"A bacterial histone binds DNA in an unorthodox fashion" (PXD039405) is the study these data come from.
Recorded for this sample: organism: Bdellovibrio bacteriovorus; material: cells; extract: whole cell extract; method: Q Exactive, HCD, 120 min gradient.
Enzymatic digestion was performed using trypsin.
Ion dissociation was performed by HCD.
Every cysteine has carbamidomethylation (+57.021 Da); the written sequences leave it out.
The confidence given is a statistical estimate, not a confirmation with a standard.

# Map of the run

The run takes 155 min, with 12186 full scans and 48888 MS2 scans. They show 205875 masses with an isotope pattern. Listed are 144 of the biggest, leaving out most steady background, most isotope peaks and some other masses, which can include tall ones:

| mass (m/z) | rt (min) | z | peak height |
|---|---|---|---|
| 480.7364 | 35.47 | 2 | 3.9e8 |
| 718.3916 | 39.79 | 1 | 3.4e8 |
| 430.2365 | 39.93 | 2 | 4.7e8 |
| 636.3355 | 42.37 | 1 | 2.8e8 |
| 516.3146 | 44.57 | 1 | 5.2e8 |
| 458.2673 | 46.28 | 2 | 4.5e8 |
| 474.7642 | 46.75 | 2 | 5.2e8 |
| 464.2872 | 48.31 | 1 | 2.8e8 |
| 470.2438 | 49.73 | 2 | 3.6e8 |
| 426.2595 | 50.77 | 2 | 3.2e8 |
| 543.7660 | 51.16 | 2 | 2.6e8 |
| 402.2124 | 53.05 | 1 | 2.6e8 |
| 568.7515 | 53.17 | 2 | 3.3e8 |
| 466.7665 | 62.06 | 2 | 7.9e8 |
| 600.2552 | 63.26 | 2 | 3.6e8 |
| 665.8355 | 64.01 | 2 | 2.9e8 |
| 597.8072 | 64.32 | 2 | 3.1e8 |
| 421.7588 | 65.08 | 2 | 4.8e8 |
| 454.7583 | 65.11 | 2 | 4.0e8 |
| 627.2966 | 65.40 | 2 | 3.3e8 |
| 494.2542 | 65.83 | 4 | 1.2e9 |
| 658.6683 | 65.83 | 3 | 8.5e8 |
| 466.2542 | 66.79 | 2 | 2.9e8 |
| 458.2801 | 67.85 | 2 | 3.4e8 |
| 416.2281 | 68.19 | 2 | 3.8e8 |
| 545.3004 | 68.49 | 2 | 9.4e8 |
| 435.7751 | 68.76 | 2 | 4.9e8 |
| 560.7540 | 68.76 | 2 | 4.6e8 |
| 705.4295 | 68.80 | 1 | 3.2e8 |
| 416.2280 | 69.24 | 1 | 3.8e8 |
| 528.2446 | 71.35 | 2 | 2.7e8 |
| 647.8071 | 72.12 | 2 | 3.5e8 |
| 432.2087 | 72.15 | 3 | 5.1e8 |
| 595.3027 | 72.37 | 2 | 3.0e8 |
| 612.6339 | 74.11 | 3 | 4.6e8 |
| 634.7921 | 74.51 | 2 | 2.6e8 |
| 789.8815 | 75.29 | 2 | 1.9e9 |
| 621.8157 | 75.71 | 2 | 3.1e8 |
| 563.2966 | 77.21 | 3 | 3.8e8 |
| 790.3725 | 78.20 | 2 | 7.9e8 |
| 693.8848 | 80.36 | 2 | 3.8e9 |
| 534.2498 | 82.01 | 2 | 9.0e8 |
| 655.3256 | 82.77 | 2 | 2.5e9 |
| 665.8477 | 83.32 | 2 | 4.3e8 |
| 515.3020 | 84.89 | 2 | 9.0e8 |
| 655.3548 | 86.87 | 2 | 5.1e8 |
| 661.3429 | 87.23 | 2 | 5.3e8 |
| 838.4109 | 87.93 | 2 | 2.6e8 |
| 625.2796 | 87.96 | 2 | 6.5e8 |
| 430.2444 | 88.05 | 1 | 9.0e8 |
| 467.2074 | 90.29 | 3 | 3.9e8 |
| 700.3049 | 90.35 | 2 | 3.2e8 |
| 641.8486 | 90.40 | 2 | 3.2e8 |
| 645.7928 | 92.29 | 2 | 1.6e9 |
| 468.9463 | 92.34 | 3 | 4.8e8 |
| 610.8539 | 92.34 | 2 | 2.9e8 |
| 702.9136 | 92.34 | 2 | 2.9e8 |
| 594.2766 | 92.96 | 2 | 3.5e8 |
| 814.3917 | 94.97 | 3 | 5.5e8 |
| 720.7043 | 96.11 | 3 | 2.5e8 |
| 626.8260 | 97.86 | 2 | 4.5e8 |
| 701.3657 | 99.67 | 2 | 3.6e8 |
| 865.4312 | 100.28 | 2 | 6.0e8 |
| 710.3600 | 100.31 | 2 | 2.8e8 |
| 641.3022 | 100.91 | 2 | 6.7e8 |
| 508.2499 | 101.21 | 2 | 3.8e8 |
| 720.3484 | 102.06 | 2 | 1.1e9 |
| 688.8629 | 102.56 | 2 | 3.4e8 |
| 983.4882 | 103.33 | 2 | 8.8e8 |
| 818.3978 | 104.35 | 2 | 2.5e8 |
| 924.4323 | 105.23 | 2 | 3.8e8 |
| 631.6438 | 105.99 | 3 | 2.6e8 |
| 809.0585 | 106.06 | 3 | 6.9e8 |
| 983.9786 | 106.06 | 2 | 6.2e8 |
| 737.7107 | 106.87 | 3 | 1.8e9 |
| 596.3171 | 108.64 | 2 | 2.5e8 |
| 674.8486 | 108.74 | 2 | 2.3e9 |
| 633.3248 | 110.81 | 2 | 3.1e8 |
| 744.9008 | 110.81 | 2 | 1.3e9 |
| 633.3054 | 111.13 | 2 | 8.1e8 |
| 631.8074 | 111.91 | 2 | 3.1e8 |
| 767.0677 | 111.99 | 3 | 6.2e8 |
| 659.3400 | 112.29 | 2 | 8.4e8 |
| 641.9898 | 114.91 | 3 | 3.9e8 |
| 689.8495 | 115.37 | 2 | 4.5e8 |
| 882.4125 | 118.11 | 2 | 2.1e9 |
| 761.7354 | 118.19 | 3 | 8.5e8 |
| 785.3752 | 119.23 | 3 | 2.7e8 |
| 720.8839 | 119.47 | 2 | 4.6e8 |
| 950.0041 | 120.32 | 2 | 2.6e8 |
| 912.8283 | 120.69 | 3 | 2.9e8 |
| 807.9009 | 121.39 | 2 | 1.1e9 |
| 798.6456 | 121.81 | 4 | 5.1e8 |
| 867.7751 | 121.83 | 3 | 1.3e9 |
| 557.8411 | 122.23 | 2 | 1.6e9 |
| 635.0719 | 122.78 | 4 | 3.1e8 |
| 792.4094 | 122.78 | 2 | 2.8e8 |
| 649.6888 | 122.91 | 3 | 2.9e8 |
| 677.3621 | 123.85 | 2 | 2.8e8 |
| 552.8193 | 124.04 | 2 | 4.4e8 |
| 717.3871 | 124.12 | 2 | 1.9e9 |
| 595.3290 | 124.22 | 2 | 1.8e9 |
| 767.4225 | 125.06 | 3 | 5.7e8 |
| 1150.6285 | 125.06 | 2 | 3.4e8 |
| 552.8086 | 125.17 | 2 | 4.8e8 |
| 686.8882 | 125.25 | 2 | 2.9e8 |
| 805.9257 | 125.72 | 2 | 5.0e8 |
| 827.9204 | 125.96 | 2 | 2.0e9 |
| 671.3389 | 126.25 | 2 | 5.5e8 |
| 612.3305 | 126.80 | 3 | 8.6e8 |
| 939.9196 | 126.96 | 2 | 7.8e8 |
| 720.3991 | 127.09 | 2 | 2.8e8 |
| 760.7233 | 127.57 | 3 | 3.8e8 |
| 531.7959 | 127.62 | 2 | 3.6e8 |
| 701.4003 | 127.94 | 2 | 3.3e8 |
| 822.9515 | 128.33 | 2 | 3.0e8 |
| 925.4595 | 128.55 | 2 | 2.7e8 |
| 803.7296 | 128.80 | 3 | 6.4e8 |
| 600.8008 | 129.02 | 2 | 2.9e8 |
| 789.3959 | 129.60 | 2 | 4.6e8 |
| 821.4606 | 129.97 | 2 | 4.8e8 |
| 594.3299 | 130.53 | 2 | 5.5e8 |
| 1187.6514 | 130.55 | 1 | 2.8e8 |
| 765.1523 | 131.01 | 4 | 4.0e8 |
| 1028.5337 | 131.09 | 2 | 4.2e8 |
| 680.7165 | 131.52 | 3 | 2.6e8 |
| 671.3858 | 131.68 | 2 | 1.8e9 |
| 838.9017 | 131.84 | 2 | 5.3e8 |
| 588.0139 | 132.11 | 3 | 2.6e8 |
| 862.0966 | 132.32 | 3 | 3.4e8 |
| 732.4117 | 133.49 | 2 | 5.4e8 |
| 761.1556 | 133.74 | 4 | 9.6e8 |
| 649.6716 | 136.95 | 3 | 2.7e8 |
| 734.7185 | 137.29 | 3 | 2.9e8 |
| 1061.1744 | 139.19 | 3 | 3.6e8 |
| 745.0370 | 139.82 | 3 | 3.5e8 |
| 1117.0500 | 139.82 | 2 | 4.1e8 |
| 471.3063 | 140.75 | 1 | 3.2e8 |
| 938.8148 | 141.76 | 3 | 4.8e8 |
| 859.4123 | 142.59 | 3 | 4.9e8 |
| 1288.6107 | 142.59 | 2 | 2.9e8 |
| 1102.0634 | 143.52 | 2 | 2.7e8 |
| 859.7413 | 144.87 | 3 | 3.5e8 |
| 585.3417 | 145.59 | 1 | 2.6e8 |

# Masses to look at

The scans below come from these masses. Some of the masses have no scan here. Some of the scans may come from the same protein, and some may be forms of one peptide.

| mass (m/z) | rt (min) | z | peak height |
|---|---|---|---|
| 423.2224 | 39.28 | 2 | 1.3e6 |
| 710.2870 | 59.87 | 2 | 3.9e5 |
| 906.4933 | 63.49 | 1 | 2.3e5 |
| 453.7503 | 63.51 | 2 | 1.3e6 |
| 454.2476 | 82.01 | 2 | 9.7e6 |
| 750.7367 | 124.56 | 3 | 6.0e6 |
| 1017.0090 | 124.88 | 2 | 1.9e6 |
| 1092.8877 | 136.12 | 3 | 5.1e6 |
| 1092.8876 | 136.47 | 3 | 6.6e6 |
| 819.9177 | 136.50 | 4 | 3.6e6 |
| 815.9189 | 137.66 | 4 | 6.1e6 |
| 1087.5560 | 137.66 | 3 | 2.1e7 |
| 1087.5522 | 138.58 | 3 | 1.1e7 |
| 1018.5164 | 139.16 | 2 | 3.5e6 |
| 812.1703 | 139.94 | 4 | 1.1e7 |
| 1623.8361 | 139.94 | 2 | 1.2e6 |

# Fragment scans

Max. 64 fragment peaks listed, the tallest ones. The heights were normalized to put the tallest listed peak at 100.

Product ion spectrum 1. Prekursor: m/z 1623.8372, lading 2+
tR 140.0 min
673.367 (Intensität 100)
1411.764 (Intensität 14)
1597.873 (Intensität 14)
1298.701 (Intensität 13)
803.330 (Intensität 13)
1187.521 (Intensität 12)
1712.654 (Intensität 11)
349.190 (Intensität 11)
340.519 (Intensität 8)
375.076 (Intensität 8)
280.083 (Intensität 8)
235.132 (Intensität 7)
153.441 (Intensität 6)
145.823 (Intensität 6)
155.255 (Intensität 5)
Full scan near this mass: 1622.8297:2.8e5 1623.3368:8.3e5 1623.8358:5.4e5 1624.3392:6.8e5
First choice: ETAEMTSASILQNTAVSVLAQANQLPQVAMK as its M+2 isotope
Confidence: 60%
Alternatives: none
Assigned peaks: 349.190 (y3), 673.367 (y6), 803.330 (b8-H2O), 1298.701 (y12), 1411.764 (y13), 1597.873 (y15)

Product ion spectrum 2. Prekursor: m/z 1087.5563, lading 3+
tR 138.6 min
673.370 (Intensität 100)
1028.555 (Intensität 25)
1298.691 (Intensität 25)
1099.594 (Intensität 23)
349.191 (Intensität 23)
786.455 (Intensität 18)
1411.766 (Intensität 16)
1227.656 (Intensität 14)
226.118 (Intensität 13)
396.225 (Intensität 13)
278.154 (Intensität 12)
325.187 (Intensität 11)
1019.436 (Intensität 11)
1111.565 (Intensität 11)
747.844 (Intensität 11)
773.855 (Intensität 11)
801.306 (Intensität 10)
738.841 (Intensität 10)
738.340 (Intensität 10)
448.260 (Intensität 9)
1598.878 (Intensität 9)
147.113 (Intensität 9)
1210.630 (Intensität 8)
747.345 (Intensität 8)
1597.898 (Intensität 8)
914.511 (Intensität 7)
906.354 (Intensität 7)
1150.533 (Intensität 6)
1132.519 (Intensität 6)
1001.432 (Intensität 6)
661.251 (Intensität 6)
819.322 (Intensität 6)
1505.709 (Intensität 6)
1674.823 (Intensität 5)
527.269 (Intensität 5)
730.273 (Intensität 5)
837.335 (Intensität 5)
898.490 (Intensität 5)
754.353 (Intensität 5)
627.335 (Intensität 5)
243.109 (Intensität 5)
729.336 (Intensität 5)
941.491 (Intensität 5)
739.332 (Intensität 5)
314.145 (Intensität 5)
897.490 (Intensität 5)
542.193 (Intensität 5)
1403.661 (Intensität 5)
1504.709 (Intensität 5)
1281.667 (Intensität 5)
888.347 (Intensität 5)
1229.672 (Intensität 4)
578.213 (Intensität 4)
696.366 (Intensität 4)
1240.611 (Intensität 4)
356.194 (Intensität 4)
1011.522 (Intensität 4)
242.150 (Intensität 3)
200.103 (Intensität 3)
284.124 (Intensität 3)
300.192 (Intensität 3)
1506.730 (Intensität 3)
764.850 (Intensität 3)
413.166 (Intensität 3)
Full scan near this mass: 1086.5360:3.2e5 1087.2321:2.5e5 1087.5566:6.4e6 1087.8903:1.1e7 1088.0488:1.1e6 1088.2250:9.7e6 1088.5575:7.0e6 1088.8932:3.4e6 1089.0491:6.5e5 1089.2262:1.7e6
First choice: ETAEM[+15.9949]TSASILQNTAVSVLAQANQLPQVAMK
Confidence: 99%
Alternatives: none
Assigned peaks: 147.113 (y1), 200.103 (int AQ), 226.118 (int PQ), 242.150 (int LQ), 243.109 (int QN), 278.154 (y2), 284.124 (b3-H2O), 300.192 (int SVL), 314.145 (int QAN), 325.187 (int PQV), 349.191 (y3), 356.194 (int LQN), 396.225 (int PQVA), 413.166 (b4-H2O), 448.260 (y4), 527.269 (int PQVAM), 578.213 (b5), 661.251 (b6-H2O), 673.370 (y6), 786.455 (y7), 819.322 (b8-H2O), 837.335 (b8), 897.490 (y8-NH3), 898.490 (y8-NH3 isotope), 906.354 (b9-H2O), 914.511 (y8), 1011.522 (y9-NH3), 1019.436 (b10-H2O), 1028.555 (y9), 1099.594 (y10), 1132.519 (b11-H2O), 1150.533 (b11), 1210.630 (y11-NH3), 1227.656 (y11), 1281.667 (y12-NH3), 1298.691 (y12), 1411.766 (y13)

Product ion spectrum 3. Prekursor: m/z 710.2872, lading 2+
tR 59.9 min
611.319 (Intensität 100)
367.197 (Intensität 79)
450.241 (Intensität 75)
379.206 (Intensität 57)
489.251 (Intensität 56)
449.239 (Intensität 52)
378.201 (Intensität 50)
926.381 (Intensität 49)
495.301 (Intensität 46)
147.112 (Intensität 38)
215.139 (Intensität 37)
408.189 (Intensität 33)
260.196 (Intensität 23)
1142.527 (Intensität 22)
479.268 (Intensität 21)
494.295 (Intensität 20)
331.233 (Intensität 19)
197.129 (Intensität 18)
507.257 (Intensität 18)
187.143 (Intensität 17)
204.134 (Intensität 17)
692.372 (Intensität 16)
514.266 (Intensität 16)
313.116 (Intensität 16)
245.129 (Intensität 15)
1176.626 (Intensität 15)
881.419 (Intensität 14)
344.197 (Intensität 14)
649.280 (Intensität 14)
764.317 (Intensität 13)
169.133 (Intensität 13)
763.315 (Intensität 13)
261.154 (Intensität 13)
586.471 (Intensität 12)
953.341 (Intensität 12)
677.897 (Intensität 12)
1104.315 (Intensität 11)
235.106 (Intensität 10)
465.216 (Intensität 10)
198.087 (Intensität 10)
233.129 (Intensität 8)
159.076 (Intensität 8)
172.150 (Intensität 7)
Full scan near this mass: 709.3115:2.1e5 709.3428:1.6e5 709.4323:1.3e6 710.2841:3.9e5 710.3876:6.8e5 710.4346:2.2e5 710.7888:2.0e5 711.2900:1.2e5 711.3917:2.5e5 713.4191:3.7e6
First choice: GTGDYYNCPMNK
Confidence: 99%
Alternatives: none
Assigned peaks: 147.112 (y1), 159.076 (b2), 198.087 (b3-H2O), 261.154 (y2), 313.116 (b4-H2O), 489.251 (y4), 649.280 (y5), 763.315 (y6), 926.381 (y7)

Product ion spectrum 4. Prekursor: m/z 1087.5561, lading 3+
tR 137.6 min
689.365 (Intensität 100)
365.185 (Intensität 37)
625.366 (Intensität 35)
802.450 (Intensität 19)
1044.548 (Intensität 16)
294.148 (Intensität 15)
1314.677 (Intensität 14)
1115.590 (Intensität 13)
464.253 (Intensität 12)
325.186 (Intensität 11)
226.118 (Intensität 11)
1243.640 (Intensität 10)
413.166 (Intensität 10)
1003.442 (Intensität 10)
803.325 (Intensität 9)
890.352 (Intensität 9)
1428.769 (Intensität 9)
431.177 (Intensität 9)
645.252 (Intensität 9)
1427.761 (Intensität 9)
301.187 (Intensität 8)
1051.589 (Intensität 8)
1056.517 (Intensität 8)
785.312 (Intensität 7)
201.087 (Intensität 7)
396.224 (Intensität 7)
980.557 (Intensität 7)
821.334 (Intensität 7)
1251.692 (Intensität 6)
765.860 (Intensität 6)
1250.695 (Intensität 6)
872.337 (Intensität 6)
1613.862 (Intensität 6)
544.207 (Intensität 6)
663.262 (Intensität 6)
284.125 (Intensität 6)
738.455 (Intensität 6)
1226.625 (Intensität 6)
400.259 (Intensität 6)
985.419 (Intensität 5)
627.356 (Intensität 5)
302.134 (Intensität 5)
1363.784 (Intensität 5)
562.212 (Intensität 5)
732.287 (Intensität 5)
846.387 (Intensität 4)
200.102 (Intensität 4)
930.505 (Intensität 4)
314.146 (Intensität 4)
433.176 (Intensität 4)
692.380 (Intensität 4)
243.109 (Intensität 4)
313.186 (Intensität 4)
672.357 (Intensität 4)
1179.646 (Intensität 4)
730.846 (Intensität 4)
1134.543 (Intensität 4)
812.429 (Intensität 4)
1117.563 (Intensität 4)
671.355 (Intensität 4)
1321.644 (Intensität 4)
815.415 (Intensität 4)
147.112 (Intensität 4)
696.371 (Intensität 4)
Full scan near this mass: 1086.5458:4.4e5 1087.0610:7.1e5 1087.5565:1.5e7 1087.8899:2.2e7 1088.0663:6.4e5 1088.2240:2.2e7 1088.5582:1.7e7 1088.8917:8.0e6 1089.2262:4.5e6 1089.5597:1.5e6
First choice: ETAEMTSASILQNTAVSVLAQANQLPQVAM[+15.9949]K
Confidence: 99%
Alternatives: none
Assigned peaks: 147.112 (y1), 200.102 (int AQ), 201.087 (int AE), 226.118 (int PQ), 243.109 (int QN), 284.125 (b3-H2O), 294.148 (y2), 301.187 (y3-CH4SO), 302.134 (b3), 313.186 (int LAQ), 314.146 (int QAN), 325.186 (int PQV), 365.185 (y3), 396.224 (int PQVA), 413.166 (b4-H2O), 431.177 (b4), 433.176 (int TAEM), 464.253 (y4), 544.207 (b5-H2O), 562.212 (b5), 625.366 (y6-CH4SO), 645.252 (b6-H2O), 663.262 (b6), 689.365 (y6), 732.287 (b7-H2O), 802.450 (y7), 803.325 (b8-H2O), 821.334 (b8), 890.352 (b9-H2O), 930.505 (y8), 980.557 (y9-CH4SO), 1003.442 (b10-H2O), 1044.548 (y9), 1051.589 (y10-CH4SO), 1115.590 (y10), 1134.543 (b11), 1179.646 (y11-CH4SO), 1226.625 (y11-NH3), 1243.640 (y11), 1314.677 (y12), 1427.761 (y13), 1428.769 (y13 isotope), 1613.862 (y15)

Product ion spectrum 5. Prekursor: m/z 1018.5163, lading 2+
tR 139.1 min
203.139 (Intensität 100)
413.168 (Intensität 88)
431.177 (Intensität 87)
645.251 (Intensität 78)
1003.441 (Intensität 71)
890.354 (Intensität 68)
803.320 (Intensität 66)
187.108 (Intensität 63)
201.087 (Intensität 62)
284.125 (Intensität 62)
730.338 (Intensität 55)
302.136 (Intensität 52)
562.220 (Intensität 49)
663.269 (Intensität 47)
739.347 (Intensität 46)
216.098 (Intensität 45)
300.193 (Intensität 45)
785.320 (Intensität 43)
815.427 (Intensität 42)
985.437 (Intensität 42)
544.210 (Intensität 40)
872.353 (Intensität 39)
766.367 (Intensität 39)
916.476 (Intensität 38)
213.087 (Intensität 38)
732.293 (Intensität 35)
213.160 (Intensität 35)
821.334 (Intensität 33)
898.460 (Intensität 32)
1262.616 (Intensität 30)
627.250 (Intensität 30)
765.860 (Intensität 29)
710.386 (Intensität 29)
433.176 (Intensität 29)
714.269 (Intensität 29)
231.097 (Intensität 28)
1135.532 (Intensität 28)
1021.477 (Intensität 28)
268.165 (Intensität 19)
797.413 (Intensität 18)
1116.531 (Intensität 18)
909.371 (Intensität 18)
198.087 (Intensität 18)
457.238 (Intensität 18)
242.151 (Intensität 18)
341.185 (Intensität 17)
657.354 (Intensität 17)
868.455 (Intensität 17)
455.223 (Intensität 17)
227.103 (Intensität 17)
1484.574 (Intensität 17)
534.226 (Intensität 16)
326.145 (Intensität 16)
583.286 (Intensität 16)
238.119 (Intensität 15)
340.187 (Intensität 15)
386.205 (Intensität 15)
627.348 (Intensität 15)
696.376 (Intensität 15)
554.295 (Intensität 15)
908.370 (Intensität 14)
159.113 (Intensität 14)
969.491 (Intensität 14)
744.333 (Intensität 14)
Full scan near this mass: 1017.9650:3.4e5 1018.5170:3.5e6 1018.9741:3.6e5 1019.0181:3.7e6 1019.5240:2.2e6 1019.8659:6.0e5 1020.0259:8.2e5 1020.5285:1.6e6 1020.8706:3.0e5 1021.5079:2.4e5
Against scan 4, the neutral mass is about 1224.63 Da lighter. The peaks in common include that scan's b3, b4, b5, b6 and b8. Moved by the same mass: that scan's y13 to 203.139 (y2 here).
First choice: ETAEMTSASILQNTAVSVLA
Confidence: 90%
Alternatives: none
Assigned peaks: 159.113 (int VS-CO), 187.108 (int VS), 198.087 (int NT-H2O), 201.087 (int AE), 203.139 (y2), 213.087 (b2-H2O), 213.160 (int VL), 216.098 (int NT), 231.097 (b2), 242.151 (int LQ), 284.125 (b3-H2O), 300.193 (int SVL), 302.136 (b3), 386.205 (int NTAV), 413.168 (b4-H2O), 431.177 (b4), 433.176 (int TAEM), 534.226 (a5), 544.210 (b5-H2O), 562.220 (b5), 645.251 (b6-H2O), 663.269 (b6), 732.293 (b7-H2O), 803.320 (b8-H2O), 821.334 (b8), 890.354 (b9-H2O), 908.370 (b9), 1003.441 (b10-H2O), 1116.531 (b11-H2O)

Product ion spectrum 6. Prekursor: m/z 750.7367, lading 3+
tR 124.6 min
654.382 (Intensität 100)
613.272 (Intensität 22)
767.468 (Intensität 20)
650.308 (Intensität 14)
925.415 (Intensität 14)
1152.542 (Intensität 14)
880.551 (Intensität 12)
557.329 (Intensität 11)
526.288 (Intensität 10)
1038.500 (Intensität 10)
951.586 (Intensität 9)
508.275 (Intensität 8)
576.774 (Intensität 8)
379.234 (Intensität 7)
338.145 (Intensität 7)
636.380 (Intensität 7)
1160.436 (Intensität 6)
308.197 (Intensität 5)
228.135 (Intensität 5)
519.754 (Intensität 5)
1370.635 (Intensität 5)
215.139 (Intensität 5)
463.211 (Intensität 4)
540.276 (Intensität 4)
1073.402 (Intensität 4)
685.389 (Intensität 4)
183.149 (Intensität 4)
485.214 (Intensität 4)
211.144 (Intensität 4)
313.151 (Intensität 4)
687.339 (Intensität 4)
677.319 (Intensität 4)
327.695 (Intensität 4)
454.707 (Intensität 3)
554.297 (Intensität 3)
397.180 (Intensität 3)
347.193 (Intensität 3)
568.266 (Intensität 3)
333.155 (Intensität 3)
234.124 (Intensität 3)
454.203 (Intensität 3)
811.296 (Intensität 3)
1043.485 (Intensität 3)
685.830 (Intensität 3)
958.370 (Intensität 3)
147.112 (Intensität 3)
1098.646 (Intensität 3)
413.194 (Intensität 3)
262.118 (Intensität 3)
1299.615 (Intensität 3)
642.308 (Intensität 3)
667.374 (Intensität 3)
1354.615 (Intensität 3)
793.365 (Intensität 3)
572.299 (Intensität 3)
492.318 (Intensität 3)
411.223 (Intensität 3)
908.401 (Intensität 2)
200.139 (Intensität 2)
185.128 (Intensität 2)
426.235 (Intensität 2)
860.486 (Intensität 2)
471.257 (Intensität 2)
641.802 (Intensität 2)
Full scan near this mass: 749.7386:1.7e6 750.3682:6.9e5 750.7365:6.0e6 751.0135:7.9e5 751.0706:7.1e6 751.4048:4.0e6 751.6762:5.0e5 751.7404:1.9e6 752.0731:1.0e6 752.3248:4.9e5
First choice: AEHFQPTNINFALLPPLAEK
Confidence: 99%
Alternatives: none
Assigned peaks: 147.112 (y1), 183.149 (int LP-CO), 185.128 (int AL), 200.139 (int NI-CO), 211.144 (int LP), 228.135 (int NI), 234.124 (int NF-CO), 262.118 (int NF), 308.197 (int LPP), 313.151 (int PTN), 327.695 (y6++), 333.155 (int NFA), 338.145 (b3), 347.193 (y3), 379.234 (int PPLA), 411.223 (int PLAE), 413.194 (int HFQ), 426.235 (int PTNI), 454.203 (b8-H2O++), 454.707 (b8-H2O++ isotope), 463.211 (b8++), 485.214 (b4), 508.275 (int PPLAE), 519.754 (b9++), 540.276 (int PTNIN), 557.329 (y5), 568.266 (b10-NH3++), 576.774 (b10++), 613.272 (b5), 641.802 (b11-NH3++), 642.308 (b11-NH3++ isotope), 650.308 (b11++), 654.382 (y6), 677.319 (b12-NH3++), 685.830 (b12++), 767.468 (y7), 793.365 (b7-H2O), 880.551 (y8), 925.415 (b8), 951.586 (y9), 1038.500 (b9), 1098.646 (y10), 1152.542 (b10), 1299.615 (b11), 1370.635 (b12)

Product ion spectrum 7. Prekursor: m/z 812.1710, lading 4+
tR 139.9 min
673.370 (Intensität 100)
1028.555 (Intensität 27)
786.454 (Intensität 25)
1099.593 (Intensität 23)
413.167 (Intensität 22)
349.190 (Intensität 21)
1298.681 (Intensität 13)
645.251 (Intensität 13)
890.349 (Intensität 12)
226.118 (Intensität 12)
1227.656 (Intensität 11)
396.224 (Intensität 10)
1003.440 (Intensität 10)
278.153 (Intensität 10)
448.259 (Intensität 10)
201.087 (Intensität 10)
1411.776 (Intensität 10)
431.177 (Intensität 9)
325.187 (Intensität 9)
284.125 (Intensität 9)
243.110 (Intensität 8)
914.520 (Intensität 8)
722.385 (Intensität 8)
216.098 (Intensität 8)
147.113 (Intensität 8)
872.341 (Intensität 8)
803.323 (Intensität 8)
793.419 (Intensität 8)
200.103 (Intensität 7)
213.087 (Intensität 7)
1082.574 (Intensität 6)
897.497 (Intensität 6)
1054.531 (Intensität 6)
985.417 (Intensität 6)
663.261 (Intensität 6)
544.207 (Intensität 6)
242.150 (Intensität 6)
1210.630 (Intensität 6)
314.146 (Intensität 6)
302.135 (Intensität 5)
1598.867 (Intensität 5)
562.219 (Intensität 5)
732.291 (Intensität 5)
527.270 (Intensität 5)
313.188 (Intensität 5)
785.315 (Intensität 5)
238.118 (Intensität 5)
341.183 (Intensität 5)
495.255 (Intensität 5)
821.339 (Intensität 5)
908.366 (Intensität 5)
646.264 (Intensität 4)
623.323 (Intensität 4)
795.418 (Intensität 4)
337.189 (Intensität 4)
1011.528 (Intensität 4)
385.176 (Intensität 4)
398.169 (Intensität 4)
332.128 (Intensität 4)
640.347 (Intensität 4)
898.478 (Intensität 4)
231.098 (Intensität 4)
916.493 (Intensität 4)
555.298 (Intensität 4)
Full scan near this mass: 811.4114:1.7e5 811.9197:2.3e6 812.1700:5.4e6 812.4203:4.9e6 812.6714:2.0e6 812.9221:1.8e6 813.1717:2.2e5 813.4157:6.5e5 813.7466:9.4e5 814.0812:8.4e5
First choice: ETAEMTSASILQNTAVSVLAQANQLPQVAMK as its M+1 isotope
Confidence: 98%
Alternatives: none
Assigned peaks: 147.113 (y1), 200.103 (int AQ), 201.087 (int AE), 213.087 (b2-H2O), 216.098 (int NT), 226.118 (int PQ), 231.098 (b2), 242.150 (int LQ), 243.110 (int QN), 278.153 (y2), 284.125 (b3-H2O), 302.135 (b3), 313.188 (int LAQ), 314.146 (int QAN), 325.187 (int PQV), 332.128 (int AEM), 337.189 (y6++), 349.190 (y3), 396.224 (int PQVA), 413.167 (b4-H2O), 431.177 (b4), 448.259 (y4), 544.207 (b5-H2O), 562.219 (b5), 645.251 (b6-H2O), 663.261 (b6), 673.370 (y6), 732.291 (b7-H2O), 786.454 (y7), 803.323 (b8-H2O), 821.339 (b8), 890.349 (b9-H2O), 908.366 (b9), 914.520 (y8), 1003.440 (b10-H2O), 1011.528 (y9-NH3), 1028.555 (y9), 1082.574 (y10-NH3), 1099.593 (y10), 1210.630 (y11-NH3), 1227.656 (y11), 1298.681 (y12), 1411.776 (y13)

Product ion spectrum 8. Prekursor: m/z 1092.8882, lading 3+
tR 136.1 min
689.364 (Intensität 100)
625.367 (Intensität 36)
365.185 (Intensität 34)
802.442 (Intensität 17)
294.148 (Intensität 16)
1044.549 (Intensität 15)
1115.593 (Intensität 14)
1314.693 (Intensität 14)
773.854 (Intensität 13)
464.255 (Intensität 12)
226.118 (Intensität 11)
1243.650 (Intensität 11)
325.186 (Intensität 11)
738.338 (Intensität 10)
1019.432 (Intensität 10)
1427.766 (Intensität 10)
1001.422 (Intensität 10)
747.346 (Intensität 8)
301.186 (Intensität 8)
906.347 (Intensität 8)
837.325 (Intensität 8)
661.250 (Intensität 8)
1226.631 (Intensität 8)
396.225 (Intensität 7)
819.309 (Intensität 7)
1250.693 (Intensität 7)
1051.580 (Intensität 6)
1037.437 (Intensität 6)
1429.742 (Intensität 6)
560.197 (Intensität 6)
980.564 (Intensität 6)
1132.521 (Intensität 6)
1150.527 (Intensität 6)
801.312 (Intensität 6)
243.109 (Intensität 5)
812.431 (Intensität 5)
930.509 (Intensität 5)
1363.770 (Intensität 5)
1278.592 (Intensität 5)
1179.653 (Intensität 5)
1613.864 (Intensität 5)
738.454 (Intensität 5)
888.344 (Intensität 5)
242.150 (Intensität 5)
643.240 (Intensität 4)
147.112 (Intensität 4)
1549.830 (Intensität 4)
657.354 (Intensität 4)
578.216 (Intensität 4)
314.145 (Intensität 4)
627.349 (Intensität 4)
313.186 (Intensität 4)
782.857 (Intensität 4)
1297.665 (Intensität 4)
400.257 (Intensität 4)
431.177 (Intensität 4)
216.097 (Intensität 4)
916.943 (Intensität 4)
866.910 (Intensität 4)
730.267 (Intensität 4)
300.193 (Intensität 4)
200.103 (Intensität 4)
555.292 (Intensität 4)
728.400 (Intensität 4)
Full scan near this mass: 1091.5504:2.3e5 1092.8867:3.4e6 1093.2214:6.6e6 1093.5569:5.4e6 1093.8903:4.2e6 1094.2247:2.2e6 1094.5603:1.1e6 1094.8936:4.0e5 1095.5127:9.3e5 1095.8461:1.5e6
Compared with scan 2, the neutral mass is about 16.00 Da heavier. Shared peaks include scan 2's b5, b8, b11 and y1. Shifted by that mass: that scan's y2 to 294.148, y3 to 365.185, y4 to 464.255, y6 to 689.364, y7 to 802.442.
First choice: ETAEM[+15.9949]TSASILQNTAVSVLAQANQLPQVAM[+15.9949]K
Confidence: 99%
Alternatives: none
Assigned peaks: 147.112 (y1), 200.103 (int AQ), 216.097 (int NT), 226.118 (int PQ), 242.150 (int LQ), 243.109 (int QN), 294.148 (y2), 300.193 (int SVL), 301.186 (y3-CH4SO), 313.186 (int LAQ), 314.145 (int QAN), 325.186 (int PQV), 365.185 (y3), 396.225 (int PQVA), 400.257 (y4-CH4SO), 431.177 (b4), 464.255 (y4), 560.197 (b5-H2O), 578.216 (b5), 625.367 (y6-CH4SO), 661.250 (b6-H2O), 689.364 (y6), 738.454 (y7-CH4SO), 802.442 (y7), 819.309 (b8-H2O), 837.325 (b8), 906.347 (b9-H2O), 930.509 (y8), 1019.432 (b10-H2O), 1037.437 (b10), 1044.549 (y9), 1115.593 (y10), 1132.521 (b11-H2O), 1150.527 (b11), 1179.653 (y11-CH4SO), 1226.631 (y11-NH3), 1243.650 (y11), 1278.592 (b12), 1297.665 (y12-NH3), 1314.693 (y12), 1363.770 (y13-CH4SO), 1427.766 (y13), 1613.864 (y15)

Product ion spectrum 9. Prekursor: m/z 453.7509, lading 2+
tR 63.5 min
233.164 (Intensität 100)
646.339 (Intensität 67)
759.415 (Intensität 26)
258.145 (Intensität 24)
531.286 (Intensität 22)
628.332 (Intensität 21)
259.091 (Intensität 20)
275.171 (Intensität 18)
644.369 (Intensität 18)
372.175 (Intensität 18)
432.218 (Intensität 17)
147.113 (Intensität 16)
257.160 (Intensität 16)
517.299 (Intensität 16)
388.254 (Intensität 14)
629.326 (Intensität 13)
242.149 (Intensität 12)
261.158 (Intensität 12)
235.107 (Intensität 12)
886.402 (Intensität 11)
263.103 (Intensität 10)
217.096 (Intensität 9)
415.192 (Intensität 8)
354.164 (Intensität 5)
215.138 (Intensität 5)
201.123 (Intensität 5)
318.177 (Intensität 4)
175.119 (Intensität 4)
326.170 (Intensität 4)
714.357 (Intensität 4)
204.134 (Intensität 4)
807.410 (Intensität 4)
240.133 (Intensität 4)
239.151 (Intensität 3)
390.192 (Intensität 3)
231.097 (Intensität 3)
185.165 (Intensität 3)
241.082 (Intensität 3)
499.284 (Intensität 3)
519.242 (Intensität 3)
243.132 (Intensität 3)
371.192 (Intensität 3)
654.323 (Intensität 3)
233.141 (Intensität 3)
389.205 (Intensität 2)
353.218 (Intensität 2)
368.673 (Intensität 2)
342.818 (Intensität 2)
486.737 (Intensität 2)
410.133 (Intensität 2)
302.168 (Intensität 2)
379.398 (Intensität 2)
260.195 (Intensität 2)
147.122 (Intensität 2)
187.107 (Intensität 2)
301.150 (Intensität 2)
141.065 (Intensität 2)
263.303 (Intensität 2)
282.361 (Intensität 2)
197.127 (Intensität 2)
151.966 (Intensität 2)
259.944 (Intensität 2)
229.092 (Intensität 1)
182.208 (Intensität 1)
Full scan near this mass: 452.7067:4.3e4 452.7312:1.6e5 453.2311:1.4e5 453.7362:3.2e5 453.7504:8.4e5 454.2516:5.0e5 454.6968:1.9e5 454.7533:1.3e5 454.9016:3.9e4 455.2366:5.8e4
First choice: FIEEIQK
Confidence: 98%
Alternatives: none
Assigned peaks: 147.113 (y1), 215.138 (int IE-CO), 231.097 (int EE-CO), 233.164 (a2), 241.082 (int EE-H2O), 242.149 (int IQ), 243.132 (int IE), 257.160 (y2-H2O), 258.145 (y2-NH3), 259.091 (int EE), 261.158 (b2), 275.171 (y2), 354.164 (int IEE-H2O), 371.192 (int EIQ), 372.175 (int IEE), 388.254 (y3), 499.284 (y4-H2O), 517.299 (y4), 519.242 (b4), 628.332 (y5-H2O), 646.339 (y5), 759.415 (y6)

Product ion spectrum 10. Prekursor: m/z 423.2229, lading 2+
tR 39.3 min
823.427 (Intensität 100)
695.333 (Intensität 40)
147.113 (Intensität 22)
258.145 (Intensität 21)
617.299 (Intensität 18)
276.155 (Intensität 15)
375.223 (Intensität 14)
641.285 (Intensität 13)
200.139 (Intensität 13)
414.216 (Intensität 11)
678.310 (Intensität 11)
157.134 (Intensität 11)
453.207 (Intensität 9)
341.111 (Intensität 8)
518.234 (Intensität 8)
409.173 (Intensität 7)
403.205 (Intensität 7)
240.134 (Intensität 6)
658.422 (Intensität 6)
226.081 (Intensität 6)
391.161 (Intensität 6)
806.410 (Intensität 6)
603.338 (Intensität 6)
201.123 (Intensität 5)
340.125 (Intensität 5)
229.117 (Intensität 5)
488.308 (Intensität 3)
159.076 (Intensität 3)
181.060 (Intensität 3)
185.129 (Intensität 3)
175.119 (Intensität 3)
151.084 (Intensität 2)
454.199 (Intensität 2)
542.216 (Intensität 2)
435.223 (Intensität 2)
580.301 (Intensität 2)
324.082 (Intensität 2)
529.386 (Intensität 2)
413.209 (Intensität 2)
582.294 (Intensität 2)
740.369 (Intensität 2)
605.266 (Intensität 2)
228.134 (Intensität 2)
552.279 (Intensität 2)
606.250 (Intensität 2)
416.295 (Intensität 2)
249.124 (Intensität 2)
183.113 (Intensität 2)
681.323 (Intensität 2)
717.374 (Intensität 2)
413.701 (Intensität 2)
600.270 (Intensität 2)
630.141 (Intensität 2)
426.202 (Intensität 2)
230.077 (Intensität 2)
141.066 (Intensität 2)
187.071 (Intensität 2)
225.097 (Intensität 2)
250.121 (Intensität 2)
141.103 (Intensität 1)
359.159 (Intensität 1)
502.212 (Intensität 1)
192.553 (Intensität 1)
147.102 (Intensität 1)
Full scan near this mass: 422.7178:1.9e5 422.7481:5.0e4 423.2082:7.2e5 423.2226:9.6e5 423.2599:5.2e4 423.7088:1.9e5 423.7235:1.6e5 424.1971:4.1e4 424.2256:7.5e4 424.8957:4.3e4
First choice: QNDLVEK
Confidence: 99%
Alternatives: none
Assigned peaks: 147.113 (y1), 225.097 (b2-H2O), 226.081 (b2-NH3), 258.145 (y2-H2O), 276.155 (y2), 340.125 (b3-H2O), 341.111 (b3-NH3), 375.223 (y3), 414.216 (p-H2O++), 453.207 (b4-H2O), 488.308 (y4), 552.279 (b5-H2O), 603.338 (y5), 681.323 (b6-H2O), 717.374 (y6)

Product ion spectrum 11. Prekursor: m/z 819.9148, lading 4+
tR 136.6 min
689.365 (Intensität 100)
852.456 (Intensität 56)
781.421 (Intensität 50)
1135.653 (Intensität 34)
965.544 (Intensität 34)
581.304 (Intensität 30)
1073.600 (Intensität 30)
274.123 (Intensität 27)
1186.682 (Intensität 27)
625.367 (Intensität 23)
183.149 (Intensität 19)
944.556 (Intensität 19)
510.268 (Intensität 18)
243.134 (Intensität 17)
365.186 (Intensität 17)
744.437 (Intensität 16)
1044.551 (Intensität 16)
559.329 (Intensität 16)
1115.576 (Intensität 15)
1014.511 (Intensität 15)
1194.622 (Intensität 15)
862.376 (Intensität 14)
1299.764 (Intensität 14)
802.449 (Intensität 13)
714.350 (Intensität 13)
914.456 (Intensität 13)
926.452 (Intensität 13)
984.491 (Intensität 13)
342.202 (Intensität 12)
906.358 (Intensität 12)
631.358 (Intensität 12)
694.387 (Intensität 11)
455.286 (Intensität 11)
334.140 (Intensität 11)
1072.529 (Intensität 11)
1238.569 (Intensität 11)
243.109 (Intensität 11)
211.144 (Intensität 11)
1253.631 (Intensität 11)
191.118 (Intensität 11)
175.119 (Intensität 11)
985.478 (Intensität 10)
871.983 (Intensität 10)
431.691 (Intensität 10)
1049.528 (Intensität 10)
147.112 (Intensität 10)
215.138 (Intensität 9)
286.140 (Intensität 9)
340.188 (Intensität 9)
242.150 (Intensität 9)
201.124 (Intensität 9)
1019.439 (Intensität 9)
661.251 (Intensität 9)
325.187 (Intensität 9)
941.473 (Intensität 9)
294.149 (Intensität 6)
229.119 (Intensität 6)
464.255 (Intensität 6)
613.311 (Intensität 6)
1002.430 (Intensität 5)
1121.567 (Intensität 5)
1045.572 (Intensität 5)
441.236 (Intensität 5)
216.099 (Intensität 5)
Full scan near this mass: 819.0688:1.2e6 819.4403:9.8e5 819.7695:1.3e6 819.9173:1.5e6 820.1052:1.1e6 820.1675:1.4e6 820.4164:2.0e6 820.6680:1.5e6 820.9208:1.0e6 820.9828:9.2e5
The same neutral mass as scan 8, at another charge and at about the same time. Recurring here: that scan's y1, y2, y3, y4, y6, y7 and y9.
First choice: ETAEM[+15.9949]TSASILQNTAVSVLAQANQLPQVAM[+15.9949]K
Confidence: 90%
Alternatives: none
Assigned peaks: 147.112 (y1), 294.149 (y2), 325.187 (int PQV), 365.186 (y3), 464.255 (y4), 625.367 (y6-CH4SO), 661.251 (b6-H2O), 689.365 (y6), 802.449 (y7), 906.358 (b9-H2O), 1019.439 (b10-H2O), 1044.551 (y9)
Apparently also in the isolation window: ICPIETPEGPNIGLIASLATYAR (3+), giving 175.119 (y1), 274.123 (b2), 510.268 (y4), 581.304 (y5), 694.387 (y6), 714.350 (b6), 781.421 (y7), 852.456 (y8), 965.544 (y9), 1135.653 (y11)

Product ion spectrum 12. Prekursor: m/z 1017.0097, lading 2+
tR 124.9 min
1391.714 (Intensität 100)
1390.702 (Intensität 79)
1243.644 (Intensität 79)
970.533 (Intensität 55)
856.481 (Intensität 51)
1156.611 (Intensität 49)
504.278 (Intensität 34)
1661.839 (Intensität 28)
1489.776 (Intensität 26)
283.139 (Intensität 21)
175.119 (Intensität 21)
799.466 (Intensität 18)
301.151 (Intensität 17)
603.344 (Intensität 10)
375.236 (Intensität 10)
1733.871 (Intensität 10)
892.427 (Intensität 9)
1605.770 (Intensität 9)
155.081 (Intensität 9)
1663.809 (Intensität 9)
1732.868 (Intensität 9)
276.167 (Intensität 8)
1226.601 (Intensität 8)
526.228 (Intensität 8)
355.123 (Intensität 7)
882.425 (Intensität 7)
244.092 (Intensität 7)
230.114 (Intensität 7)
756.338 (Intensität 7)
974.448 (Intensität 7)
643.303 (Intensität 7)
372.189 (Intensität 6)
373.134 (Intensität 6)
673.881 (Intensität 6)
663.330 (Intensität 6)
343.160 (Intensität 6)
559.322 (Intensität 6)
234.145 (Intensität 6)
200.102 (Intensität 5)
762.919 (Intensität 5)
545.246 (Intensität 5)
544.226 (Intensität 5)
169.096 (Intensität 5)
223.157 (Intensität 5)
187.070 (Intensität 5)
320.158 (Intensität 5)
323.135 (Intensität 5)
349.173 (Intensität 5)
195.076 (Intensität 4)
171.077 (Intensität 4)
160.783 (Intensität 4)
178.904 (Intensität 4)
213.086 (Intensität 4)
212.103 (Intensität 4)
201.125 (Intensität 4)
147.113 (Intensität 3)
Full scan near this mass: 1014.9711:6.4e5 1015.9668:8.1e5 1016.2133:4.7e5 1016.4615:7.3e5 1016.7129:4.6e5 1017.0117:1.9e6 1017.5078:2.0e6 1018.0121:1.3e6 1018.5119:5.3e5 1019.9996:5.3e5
First choice: ATQAGDVFSWNGPVVEVTR
Confidence: 99%
Alternatives: none
Assigned peaks: 155.081 (b2-H2O), 175.119 (y1), 200.102 (int QA), 201.125 (int VT), 212.103 (int TQ-H2O), 230.114 (int TQ), 244.092 (int AGD), 276.167 (y2), 283.139 (b3-H2O), 301.151 (b3), 343.160 (int AGDV), 372.189 (b4), 375.236 (y3), 504.278 (y4), 526.228 (b6-H2O), 603.344 (y5), 643.303 (b7), 799.466 (y7), 856.481 (y8), 970.533 (y9), 1156.611 (y10), 1226.601 (y11-NH3), 1243.644 (y11), 1390.702 (y12), 1391.714 (y12 isotope), 1489.776 (y13), 1661.839 (y15), 1732.868 (y16), 1733.871 (y16 isotope)

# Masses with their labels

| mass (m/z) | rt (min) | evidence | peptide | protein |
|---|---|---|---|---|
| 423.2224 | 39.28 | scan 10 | QNDLVEK | lipB |
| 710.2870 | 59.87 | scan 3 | GTGDYYNCPMNK | trmFO |
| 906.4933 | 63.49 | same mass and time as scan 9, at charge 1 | FIEEIQK | trmFO (or a close relative) |
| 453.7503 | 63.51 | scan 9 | FIEEIQK | trmFO (or a close relative) |
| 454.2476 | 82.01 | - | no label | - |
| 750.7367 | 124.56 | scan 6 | AEHFQPTNINFALLPPLAEK | trmFO |
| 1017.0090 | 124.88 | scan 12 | ATQAGDVFSWNGPVVEVTR | lipB |
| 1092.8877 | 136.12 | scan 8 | ETAEM[+15.9949]TSASILQNTAVSVLAQANQLPQVAM[+15.9949]K | fliC1 |
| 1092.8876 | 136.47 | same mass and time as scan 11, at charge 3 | ETAEM[+15.9949]TSASILQNTAVSVLAQANQLPQVAM[+15.9949]K | fliC1 |
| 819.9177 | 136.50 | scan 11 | ETAEM[+15.9949]TSASILQNTAVSVLAQANQLPQVAM[+15.9949]K | fliC1 |
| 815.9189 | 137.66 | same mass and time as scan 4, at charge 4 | ETAEMTSASILQNTAVSVLAQANQLPQVAM[+15.9949]K | fliC1 |
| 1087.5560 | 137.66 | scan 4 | ETAEMTSASILQNTAVSVLAQANQLPQVAM[+15.9949]K | fliC1 |
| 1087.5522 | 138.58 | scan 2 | ETAEM[+15.9949]TSASILQNTAVSVLAQANQLPQVAMK | fliC1 |
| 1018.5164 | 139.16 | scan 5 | ETAEMTSASILQNTAVSVLA | fliC1 |
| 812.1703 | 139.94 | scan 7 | ETAEMTSASILQNTAVSVLAQANQLPQVAMK as its M+1 isotope | fliC1 |
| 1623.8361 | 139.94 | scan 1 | ETAEMTSASILQNTAVSVLAQANQLPQVAMK as its M+2 isotope (uncertain) | fliC1, if the peptide is right |

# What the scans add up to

- Scans 2, 4, 5, 7, 8 and 11: 2 peptides of Flagellin (fliC1, Q5W1M9). These scans cover residues 242-272 of its 274 residues. Scan 1 may belong here too.
- Scans 3, 6 and 9: 3 peptides of Methylenetetrahydrofolate--tRNA-(uracil-5-)-methyltransferase TrmFO (trmFO, Q6MHW5). These scans cover residues 191-202, 208-214 and 397-416 of its 440 residues. 1 of the peptides could also come from a close relative.
- Scans 10 and 12: 2 peptides of Octanoyltransferase (lipB, Q6MPS6). These scans cover residues 21-27 and 51-69 of its 219 residues.